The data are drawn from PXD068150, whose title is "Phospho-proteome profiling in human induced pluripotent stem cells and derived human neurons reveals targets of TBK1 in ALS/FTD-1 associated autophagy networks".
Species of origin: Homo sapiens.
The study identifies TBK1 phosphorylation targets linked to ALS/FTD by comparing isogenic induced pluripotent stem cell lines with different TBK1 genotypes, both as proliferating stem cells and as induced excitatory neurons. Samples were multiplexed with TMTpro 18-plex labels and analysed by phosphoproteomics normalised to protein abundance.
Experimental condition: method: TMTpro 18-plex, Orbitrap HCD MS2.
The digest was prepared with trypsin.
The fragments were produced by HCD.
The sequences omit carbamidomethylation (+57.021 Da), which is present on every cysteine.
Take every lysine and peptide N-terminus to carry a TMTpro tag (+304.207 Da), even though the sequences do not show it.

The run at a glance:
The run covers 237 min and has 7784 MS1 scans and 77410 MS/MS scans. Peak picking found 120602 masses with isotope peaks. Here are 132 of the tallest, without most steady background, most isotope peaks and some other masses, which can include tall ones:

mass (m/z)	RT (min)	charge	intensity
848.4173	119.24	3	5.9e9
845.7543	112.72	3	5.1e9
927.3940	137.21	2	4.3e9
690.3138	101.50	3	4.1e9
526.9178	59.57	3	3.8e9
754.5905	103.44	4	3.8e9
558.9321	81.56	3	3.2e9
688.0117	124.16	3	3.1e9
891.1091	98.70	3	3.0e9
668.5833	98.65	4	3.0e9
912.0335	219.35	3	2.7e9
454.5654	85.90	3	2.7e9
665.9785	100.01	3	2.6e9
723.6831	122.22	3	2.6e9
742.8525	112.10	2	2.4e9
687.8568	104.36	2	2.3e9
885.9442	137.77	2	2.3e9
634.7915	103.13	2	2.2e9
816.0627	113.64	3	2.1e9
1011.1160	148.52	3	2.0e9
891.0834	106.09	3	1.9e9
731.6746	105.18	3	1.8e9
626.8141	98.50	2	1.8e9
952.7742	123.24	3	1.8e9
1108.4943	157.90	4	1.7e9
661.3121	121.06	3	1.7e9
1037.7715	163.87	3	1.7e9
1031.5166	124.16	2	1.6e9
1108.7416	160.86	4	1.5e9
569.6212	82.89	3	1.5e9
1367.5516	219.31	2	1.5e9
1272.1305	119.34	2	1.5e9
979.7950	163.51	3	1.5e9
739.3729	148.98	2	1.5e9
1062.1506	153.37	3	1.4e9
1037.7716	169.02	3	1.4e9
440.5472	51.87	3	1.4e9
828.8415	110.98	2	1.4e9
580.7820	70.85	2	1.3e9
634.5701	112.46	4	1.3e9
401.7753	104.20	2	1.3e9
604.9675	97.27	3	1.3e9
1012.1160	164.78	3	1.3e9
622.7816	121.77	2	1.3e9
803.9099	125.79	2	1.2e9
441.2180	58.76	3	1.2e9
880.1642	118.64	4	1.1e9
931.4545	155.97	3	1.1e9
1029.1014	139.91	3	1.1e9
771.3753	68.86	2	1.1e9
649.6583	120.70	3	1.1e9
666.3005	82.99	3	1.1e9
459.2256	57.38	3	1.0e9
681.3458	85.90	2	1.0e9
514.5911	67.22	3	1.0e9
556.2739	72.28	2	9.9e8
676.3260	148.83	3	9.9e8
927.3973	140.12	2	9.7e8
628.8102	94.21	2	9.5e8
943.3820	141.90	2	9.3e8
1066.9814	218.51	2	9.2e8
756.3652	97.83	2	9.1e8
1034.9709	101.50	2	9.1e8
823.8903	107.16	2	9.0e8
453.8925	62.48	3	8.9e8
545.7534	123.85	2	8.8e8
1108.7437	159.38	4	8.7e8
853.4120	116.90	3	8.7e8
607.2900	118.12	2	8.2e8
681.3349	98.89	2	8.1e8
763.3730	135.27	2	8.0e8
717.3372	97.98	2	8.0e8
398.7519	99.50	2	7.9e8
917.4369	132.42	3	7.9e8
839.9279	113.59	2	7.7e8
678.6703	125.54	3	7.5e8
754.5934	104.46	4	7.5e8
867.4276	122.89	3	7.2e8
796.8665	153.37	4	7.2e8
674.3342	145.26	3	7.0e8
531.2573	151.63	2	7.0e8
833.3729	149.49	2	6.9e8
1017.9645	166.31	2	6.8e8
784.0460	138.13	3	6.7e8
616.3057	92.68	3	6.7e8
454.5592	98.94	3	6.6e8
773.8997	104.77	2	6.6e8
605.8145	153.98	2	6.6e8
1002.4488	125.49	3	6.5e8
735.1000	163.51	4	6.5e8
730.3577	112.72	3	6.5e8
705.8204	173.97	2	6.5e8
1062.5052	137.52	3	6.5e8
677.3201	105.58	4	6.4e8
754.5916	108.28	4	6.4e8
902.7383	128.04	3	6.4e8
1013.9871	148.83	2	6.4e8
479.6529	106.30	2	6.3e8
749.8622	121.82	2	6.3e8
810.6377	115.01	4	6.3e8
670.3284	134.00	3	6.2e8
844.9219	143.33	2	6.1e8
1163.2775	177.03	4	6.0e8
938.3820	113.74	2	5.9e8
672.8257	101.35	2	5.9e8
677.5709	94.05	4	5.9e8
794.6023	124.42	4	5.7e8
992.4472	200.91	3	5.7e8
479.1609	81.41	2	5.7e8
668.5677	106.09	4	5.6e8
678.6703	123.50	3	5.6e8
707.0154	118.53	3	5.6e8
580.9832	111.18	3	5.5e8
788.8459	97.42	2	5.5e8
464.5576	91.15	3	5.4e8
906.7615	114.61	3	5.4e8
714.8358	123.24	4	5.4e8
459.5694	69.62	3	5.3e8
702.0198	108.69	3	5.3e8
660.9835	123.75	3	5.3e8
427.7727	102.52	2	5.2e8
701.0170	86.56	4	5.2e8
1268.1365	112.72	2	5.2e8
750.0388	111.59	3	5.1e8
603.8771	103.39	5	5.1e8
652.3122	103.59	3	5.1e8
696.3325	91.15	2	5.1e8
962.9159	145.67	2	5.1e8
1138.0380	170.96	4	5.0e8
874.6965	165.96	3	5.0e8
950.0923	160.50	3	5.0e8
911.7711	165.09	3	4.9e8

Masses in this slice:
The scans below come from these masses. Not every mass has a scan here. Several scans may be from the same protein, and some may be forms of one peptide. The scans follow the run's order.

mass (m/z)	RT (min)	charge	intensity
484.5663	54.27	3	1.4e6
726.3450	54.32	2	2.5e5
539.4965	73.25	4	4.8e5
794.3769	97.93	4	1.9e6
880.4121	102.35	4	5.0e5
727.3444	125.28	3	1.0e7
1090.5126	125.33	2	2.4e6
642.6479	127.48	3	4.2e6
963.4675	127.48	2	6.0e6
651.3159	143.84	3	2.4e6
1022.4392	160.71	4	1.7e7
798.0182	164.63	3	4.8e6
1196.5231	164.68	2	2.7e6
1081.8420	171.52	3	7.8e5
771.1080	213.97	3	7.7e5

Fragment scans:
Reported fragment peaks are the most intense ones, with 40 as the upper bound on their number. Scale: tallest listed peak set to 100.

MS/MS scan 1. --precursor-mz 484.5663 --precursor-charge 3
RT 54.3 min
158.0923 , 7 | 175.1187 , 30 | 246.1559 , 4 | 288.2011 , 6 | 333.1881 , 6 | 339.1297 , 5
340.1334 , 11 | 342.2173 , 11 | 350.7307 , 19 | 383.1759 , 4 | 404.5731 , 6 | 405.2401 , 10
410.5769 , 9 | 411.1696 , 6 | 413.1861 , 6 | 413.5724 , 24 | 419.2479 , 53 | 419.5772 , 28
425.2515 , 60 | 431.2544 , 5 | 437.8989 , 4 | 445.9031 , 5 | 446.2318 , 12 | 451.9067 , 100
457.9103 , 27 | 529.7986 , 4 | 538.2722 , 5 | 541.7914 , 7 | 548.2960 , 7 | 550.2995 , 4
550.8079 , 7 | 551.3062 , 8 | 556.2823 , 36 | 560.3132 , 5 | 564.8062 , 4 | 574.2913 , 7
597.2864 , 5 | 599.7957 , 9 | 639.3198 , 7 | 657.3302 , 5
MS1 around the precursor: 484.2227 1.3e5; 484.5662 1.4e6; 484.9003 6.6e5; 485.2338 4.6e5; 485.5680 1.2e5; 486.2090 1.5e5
Interpreted peaks: 158.0923 is y1-NH3, 175.1187 is y1, 246.1559 is y2, 333.1881 is y3, 350.7307 is b3-H3PO4++, 451.9067 is prec-H3PO4+++, 556.2823 is y6-H3PO4
Matches: {"RRT(+79.97)PGS(+79.97)SAR": 0.95}
Source protein: PAXIP1-associated glutamate-rich protein 1 (PAGR1, Q9BTK6)

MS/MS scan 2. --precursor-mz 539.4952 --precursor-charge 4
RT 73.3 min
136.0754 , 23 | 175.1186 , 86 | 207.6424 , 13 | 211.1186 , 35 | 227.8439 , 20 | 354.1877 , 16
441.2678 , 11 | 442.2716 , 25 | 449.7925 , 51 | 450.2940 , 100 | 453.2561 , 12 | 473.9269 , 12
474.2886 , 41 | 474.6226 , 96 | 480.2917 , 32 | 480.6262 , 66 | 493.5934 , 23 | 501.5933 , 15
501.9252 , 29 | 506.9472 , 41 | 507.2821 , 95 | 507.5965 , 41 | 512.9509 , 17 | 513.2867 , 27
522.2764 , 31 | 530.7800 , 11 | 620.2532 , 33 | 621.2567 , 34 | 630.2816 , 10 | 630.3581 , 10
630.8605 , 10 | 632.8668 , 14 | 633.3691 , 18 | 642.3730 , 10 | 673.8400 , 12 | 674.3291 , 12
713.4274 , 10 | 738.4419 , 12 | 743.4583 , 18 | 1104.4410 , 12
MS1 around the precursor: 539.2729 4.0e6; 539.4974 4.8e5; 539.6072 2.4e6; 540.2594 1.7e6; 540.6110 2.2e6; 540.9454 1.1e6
Interpreted peaks: 175.1186 is y1, 442.2716 is b1, 630.2816 is y5
Matches: {"HIAECHPECSPNEDR": 0.60}
Source protein: Zinc finger protein 521 (ZNF521, Q96K83), if the peptide is right

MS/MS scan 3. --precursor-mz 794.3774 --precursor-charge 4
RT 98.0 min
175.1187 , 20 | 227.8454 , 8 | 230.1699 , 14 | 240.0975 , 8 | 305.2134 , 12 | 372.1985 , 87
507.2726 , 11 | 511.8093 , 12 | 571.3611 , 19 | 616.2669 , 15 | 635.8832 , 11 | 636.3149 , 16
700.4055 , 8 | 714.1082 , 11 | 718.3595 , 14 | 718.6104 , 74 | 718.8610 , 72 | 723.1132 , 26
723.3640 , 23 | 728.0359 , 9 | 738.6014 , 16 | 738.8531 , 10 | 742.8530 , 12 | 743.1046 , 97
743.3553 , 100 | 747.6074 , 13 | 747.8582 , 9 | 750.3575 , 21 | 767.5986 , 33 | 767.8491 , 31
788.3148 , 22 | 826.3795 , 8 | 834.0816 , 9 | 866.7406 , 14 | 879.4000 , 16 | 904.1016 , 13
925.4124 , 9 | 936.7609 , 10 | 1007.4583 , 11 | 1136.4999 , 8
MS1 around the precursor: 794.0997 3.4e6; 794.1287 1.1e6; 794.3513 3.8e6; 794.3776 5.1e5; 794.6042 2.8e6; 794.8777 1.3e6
Interpreted peaks: 305.2134 is whole tag, 507.2726 is b2, 571.3611 is y5++, 635.8832 is y6++, 636.3149 is b3, 700.4055 is y7++, 750.3575 is b4, 879.4000 is b5, 1007.4583 is b6, 1136.4999 is b7
Matches: {"SDENEQEQQS(+79.97)DTEEGSNKK": 0.75, "SDENEQEQQSDT(+79.97)EEGSNKK": 0.25}
The doubt is over which residue is modified.
Source protein: Protein phosphatase 1 regulatory subunit 12A (PPP1R12A, O14974)

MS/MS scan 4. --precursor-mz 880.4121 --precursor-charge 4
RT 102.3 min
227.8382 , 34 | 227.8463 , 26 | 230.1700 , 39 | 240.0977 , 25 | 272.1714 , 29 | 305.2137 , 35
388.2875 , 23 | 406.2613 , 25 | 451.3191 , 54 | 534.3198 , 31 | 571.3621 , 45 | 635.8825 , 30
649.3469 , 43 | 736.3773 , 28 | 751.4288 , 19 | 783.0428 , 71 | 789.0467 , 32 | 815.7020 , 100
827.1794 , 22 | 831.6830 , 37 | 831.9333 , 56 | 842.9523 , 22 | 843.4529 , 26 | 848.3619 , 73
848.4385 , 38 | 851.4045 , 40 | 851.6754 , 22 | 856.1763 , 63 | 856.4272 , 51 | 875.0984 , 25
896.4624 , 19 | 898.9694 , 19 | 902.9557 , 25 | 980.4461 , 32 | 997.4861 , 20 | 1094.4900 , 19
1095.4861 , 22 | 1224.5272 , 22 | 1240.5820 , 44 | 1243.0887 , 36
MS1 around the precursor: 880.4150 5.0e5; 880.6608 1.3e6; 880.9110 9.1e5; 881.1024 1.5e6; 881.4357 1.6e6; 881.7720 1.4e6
Interpreted peaks: 305.2137 is whole tag, 406.2613 is b1, 451.3191 is y1, 534.3198 is b2, 571.3621 is y5++, 635.8825 is y6++, 649.3469 is b3, 736.3773 is b4, 842.9523 is y10-H3PO4++, 843.4529 is y10-H3PO4++ iso1, 851.4045 is b5, 980.4461 is b6, 1094.4900 is b7, 1095.4861 is b7 iso1
Matches: {"TQDSDENEQEQQS(+79.97)DTEEGSNKK": 0.65, "TQDSDENEQEQQSDT(+79.97)EEGSNKK": 0.30}
The doubt is over which residue is modified.
Source protein: Protein phosphatase 1 regulatory subunit 12A (PPP1R12A, O14974)

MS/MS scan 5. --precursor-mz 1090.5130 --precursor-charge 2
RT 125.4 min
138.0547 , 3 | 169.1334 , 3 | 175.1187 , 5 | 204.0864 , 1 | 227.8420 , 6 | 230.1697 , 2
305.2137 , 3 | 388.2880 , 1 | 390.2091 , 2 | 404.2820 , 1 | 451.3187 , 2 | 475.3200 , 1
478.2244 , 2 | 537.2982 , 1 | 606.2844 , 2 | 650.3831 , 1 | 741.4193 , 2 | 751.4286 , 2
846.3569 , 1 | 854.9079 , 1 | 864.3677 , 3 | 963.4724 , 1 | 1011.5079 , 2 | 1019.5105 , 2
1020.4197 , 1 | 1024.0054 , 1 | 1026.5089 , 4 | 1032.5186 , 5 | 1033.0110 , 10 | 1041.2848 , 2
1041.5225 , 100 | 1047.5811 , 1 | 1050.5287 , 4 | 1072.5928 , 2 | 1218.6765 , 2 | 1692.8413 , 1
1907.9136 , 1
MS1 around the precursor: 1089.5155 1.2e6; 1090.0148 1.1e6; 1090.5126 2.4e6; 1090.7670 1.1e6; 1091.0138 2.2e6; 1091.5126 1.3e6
Interpreted peaks: 175.1187 is y1, 305.2137 is whole tag, 390.2091 is y3, 537.2982 is b2-H3PO4, 606.2844 is y5, 650.3831 is b3-H3PO4, 751.4286 is b4-H3PO4, 846.3569 is y7-H2O, 854.9079 is y14++, 864.3677 is y7, 1041.5225 is prec-H3PO4++, 1218.6765 is b8-H3PO4, 1692.8413 is b12-H3PO4, 1907.9136 is b14-H3PO4
Matches: {"S(+79.97)YLTPVRDEESESQR": 0.98}
Source protein: Protein phosphatase 1 regulatory subunit 12A (PPP1R12A, O14974)

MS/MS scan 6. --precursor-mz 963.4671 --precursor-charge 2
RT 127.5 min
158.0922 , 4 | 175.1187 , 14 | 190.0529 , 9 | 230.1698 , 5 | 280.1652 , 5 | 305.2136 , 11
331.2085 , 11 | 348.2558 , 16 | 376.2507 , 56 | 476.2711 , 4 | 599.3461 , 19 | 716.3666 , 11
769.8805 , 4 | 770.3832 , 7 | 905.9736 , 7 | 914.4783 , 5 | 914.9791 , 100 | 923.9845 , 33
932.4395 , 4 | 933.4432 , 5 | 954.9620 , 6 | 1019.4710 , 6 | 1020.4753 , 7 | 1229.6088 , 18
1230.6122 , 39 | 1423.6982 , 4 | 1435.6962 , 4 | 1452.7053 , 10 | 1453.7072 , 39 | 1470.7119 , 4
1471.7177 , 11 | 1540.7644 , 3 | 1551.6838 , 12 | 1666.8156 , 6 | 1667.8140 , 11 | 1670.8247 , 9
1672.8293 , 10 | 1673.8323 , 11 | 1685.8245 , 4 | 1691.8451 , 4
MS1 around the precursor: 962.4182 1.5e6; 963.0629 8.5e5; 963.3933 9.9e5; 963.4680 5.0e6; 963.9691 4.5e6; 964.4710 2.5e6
Interpreted peaks: 158.0922 is y1-NH3, 175.1187 is y1, 305.2136 is whole tag, 331.2085 is y3, 348.2558 is a1, 376.2507 is b1, 599.3461 is b4-H3PO4, 716.3666 is y8, 914.4783 is prec-H3PO4++, 932.4395 is y10, 1019.4710 is y11, 1020.4753 is y11 iso1, 1229.6088 is y13, 1452.7053 is y16-H3PO4
Matches: {"APGS(+79.97)PLSSEGAAGEGVR": 0.90}
Source protein: CapZ-interacting protein (RCSD1, Q6JBY9)

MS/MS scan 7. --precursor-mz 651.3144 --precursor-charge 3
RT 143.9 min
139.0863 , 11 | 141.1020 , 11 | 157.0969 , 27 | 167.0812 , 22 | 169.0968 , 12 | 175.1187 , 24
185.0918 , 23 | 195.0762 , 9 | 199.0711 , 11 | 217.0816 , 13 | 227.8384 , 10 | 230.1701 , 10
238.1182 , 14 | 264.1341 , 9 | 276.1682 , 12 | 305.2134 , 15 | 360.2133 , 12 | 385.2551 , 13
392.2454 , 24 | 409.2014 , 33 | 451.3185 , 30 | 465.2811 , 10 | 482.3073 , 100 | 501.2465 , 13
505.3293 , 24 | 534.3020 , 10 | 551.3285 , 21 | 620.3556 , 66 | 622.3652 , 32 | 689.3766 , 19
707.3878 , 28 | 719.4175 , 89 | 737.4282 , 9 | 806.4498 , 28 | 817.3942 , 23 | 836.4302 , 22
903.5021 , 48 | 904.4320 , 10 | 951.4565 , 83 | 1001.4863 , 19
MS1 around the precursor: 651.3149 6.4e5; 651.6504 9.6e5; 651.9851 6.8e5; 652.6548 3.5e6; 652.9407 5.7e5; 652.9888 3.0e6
Interpreted peaks: 141.1020 is internal-PA-CO, 157.0969 is internal-PS-CO, 167.0812 is internal-PS-H2O, 169.0968 is internal-PA, 175.1187 is y1, 185.0918 is internal-PS, 199.0711 is internal-SE-H2O, 217.0816 is internal-SE, 276.1682 is y5-H3PO4++, 305.2134 is whole tag, 360.2133 is y7-H3PO4++, 385.2551 is y3, 392.2454 is b1, 409.2014 is y7++, 465.2811 is y4-NH3, 482.3073 is y4, 501.2465 is y9++, 505.3293 is b2, 551.3285 is y5-H3PO4, 620.3556 is b3, 622.3652 is y6-H3PO4, 689.3766 is b4-H2O, 707.3878 is b4, 719.4175 is y7-H3PO4, 806.4498 is y8-H3PO4, 817.3942 is y7, 836.4302 is b5, 903.5021 is y9-H3PO4, 904.4320 is y8, 951.4565 is b6, 1001.4863 is y9
Matches: {"SLDSEDPSPAS(+79.97)PPLR": 0.99}
Source protein: PAXIP1-associated glutamate-rich protein 1 (PAGR1, Q9BTK6)

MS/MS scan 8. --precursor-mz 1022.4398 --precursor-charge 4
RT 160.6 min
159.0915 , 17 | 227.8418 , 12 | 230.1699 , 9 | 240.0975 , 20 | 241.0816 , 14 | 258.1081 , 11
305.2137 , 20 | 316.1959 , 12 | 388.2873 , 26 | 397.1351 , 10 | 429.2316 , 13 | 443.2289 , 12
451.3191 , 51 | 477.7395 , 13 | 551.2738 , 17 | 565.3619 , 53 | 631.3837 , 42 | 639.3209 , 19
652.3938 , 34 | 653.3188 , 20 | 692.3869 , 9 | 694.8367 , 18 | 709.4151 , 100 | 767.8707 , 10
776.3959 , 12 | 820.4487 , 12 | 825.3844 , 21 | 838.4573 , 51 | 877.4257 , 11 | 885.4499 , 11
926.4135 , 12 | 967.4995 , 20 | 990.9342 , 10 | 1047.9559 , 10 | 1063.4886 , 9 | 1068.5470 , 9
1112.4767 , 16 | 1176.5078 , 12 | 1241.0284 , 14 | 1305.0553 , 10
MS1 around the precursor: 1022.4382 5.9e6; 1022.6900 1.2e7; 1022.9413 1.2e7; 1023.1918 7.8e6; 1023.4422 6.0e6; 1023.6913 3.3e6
Interpreted peaks: 159.0915 is W immonium, 240.0975 is internal-EQ-H2O, 258.1081 is internal-EQ, 305.2137 is whole tag, 316.1959 is b3-H3PO4++, 443.2289 is b5++, 451.3191 is y1, 477.7395 is b6-H2O++, 551.2738 is b7-H2O++, 565.3619 is y2, 631.3837 is b3-H3PO4, 652.3938 is y3, 653.3188 is b8++, 692.3869 is y4-NH3, 694.8367 is b9-H2O++, 709.4151 is y4, 767.8707 is b10++, 776.3959 is b11-H3PO4++, 820.4487 is y5-H2O, 825.3844 is b11++, 838.4573 is y5, 877.4257 is b13-H3PO4++, 885.4499 is b5, 926.4135 is b13++, 967.4995 is y6, 990.9342 is b14++, 1047.9559 is b15++, 1063.4886 is b16-H3PO4++, 1068.5470 is y7, 1112.4767 is b16++, 1176.5078 is b17++, 1241.0284 is b18++, 1305.0553 is b19++
Matches: {"RS(+79.97)TGVSFWTQDSDENEQEQQS(+79.97)DTEEGSNK": 0.75, "RST(+79.97)GVSFWTQDSDENEQEQQS(+79.97)DTEEGSNK": 0.20}
The doubt is over which residue is modified.
Source protein: Protein phosphatase 1 regulatory subunit 12A (PPP1R12A, O14974)

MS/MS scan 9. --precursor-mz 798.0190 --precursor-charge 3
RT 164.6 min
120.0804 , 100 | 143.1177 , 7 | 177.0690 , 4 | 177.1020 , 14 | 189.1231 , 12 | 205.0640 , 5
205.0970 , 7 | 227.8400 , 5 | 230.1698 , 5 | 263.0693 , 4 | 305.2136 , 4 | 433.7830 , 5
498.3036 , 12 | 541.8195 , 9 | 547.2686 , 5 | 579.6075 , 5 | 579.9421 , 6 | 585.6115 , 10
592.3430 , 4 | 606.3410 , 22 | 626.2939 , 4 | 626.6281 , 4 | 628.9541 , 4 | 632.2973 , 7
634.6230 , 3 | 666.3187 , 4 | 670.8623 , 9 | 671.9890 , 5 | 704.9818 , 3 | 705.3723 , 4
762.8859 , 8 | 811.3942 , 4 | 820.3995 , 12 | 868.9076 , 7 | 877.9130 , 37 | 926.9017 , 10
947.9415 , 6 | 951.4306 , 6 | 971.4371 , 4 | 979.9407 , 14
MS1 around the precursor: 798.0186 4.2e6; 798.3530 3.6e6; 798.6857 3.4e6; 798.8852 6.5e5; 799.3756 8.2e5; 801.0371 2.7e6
Interpreted peaks: 120.0804 is F immonium, 177.0690 is internal-M(+15.99)G-CO, 177.1020 is internal-GF-CO, 189.1231 is y2, 205.0640 is internal-M(+15.99)G, 205.0970 is internal-GF, 263.0693 is internal-DM(+15.99), 305.2136 is whole tag, 433.7830 is b2++, 498.3036 is b3++, 541.8195 is b4++, 606.3410 is b5++, 670.8623 is b6++, 705.3723 is b7-H3PO4++, 762.8859 is b8-H3PO4++, 820.3995 is b9-H3PO4++, 877.9130 is b10-H3PO4++, 926.9017 is b10++, 951.4306 is b11-H3PO4++, 979.9407 is b12-H3PO4++
Matches: {"KEESEES(+79.97)DDDM(+15.99)GFGL": 0.99}
Source protein: Large ribosomal subunit protein P1 (RPLP1, P05386) (or a close relative)

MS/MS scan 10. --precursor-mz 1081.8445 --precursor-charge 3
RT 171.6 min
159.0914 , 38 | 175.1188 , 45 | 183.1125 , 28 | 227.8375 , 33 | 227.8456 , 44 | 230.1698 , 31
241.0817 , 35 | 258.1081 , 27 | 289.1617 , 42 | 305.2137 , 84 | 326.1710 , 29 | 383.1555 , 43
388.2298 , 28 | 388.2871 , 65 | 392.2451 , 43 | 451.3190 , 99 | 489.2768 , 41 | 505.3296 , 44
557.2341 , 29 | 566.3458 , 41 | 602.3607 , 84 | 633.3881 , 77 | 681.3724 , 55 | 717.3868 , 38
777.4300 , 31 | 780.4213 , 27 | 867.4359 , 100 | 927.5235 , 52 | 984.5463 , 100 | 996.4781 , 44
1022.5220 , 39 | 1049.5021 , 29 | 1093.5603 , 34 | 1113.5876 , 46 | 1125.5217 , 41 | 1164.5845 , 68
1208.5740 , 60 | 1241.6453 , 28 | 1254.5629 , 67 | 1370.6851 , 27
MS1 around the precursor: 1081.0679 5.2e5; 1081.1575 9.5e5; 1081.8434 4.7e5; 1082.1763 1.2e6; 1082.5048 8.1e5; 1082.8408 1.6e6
Interpreted peaks: 175.1188 is y1, 258.1081 is internal-QE, 289.1617 is y2, 305.2137 is whole tag, 326.1710 is internal-PLD, 388.2298 is y3, 392.2451 is b1, 489.2768 is y4, 505.3296 is b2, 602.3607 is y5, 633.3881 is b3, 717.3868 is y6, 780.4213 is b4, 927.5235 is y8, 984.5463 is y9, 1022.5220 is b6, 1093.5603 is b7, 1113.5876 is y10, 1241.6453 is y11, 1370.6851 is y12
Matches: {"SIQM(+15.99)NQAENS(+79.97)LQEEQEGPLDLTVNR": 0.99}
Source protein: Ligand-dependent nuclear receptor corepressor-like protein (LCORL, Q8N3X6)

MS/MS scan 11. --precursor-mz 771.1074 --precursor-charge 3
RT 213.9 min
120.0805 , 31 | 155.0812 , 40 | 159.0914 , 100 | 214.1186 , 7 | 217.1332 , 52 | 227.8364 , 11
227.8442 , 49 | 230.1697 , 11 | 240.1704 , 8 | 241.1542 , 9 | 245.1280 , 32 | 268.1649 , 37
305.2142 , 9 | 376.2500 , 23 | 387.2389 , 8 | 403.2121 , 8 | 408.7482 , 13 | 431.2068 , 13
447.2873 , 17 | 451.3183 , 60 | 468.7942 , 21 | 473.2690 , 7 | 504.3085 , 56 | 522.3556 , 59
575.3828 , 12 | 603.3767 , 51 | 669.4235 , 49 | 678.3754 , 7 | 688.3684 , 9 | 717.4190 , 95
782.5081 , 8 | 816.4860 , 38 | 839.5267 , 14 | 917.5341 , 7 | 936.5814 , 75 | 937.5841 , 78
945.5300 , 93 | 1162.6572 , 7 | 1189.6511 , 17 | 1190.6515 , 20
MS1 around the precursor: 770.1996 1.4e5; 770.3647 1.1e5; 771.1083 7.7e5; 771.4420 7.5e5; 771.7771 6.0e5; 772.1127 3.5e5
Interpreted peaks: 120.0805 is F immonium, 155.0812 is internal-PG, 159.0914 is W immonium, 214.1186 is internal-VN, 217.1332 is internal-PF-CO, 245.1280 is internal-PF, 268.1649 is internal-PGL, 305.2142 is whole tag, 376.2500 is b1, 431.2068 is internal-PFW, 447.2873 is b2, 451.3183 is y1, 468.7942 is y6++, 504.3085 is b3, 522.3556 is y2, 575.3828 is a4, 603.3767 is b4, 669.4235 is y3, 717.4190 is b5, 782.5081 is y4, 816.4860 is b6, 839.5267 is y5, 917.5341 is a7, 936.5814 is y6, 937.5841 is y6 iso1, 945.5300 is b7, 1189.6511 is b9, 1190.6515 is b9 iso1
Matches: {"AAGVNVEPFWPGLFAK": 0.99}
Source protein: Large ribosomal subunit protein P1 (RPLP1, P05386)

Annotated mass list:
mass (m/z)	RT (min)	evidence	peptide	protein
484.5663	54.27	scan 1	RRT(+79.97)PGS(+79.97)SAR	PAGR1
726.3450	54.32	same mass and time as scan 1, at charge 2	RRT(+79.97)PGS(+79.97)SAR	PAGR1
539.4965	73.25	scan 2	HIAECHPECSPNEDR (uncertain)	ZNF521, if the peptide is right
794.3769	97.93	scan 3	SDENEQEQQS(+79.97)DTEEGSNKK (site uncertain)	PPP1R12A
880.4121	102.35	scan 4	TQDSDENEQEQQS(+79.97)DTEEGSNKK (site uncertain)	PPP1R12A
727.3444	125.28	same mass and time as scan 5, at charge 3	S(+79.97)YLTPVRDEESESQR	PPP1R12A
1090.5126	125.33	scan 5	S(+79.97)YLTPVRDEESESQR	PPP1R12A
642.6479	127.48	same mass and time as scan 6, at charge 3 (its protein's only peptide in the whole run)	APGS(+79.97)PLSSEGAAGEGVR	RCSD1 (rests on one peptide)
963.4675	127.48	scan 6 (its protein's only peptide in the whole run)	APGS(+79.97)PLSSEGAAGEGVR	RCSD1 (rests on one peptide)
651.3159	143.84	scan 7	SLDSEDPSPAS(+79.97)PPLR	PAGR1
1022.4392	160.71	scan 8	RS(+79.97)TGVSFWTQDSDENEQEQQS(+79.97)DTEEGSNK (site uncertain)	PPP1R12A
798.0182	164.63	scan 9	KEESEES(+79.97)DDDM(+15.99)GFGL	RPLP1 (or a close relative)
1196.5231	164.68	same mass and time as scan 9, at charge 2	KEESEES(+79.97)DDDM(+15.99)GFGL	RPLP1 (or a close relative)
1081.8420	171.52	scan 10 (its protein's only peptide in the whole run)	SIQM(+15.99)NQAENS(+79.97)LQEEQEGPLDLTVNR	LCORL (rests on one peptide)
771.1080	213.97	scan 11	AAGVNVEPFWPGLFAK	RPLP1

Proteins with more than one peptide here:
- Scans 1 and 7: 2 peptides of PAXIP1-associated glutamate-rich protein 1 (PAGR1, Q9BTK6). These scans cover residues 185-193 and 227-241 of its 254 residues.
- Scans 3, 4, 5 and 8: 4 peptides of Protein phosphatase 1 regulatory subunit 12A (PPP1R12A, O14974). These scans cover residues 668-682 and 851-880 of its 1030 residues.
- Scans 9 and 11: 2 peptides of Large ribosomal subunit protein P1 (RPLP1, P05386). These scans cover residues 34-49 and 98-112 of its 114 residues. 1 of the peptides could also come from a close relative.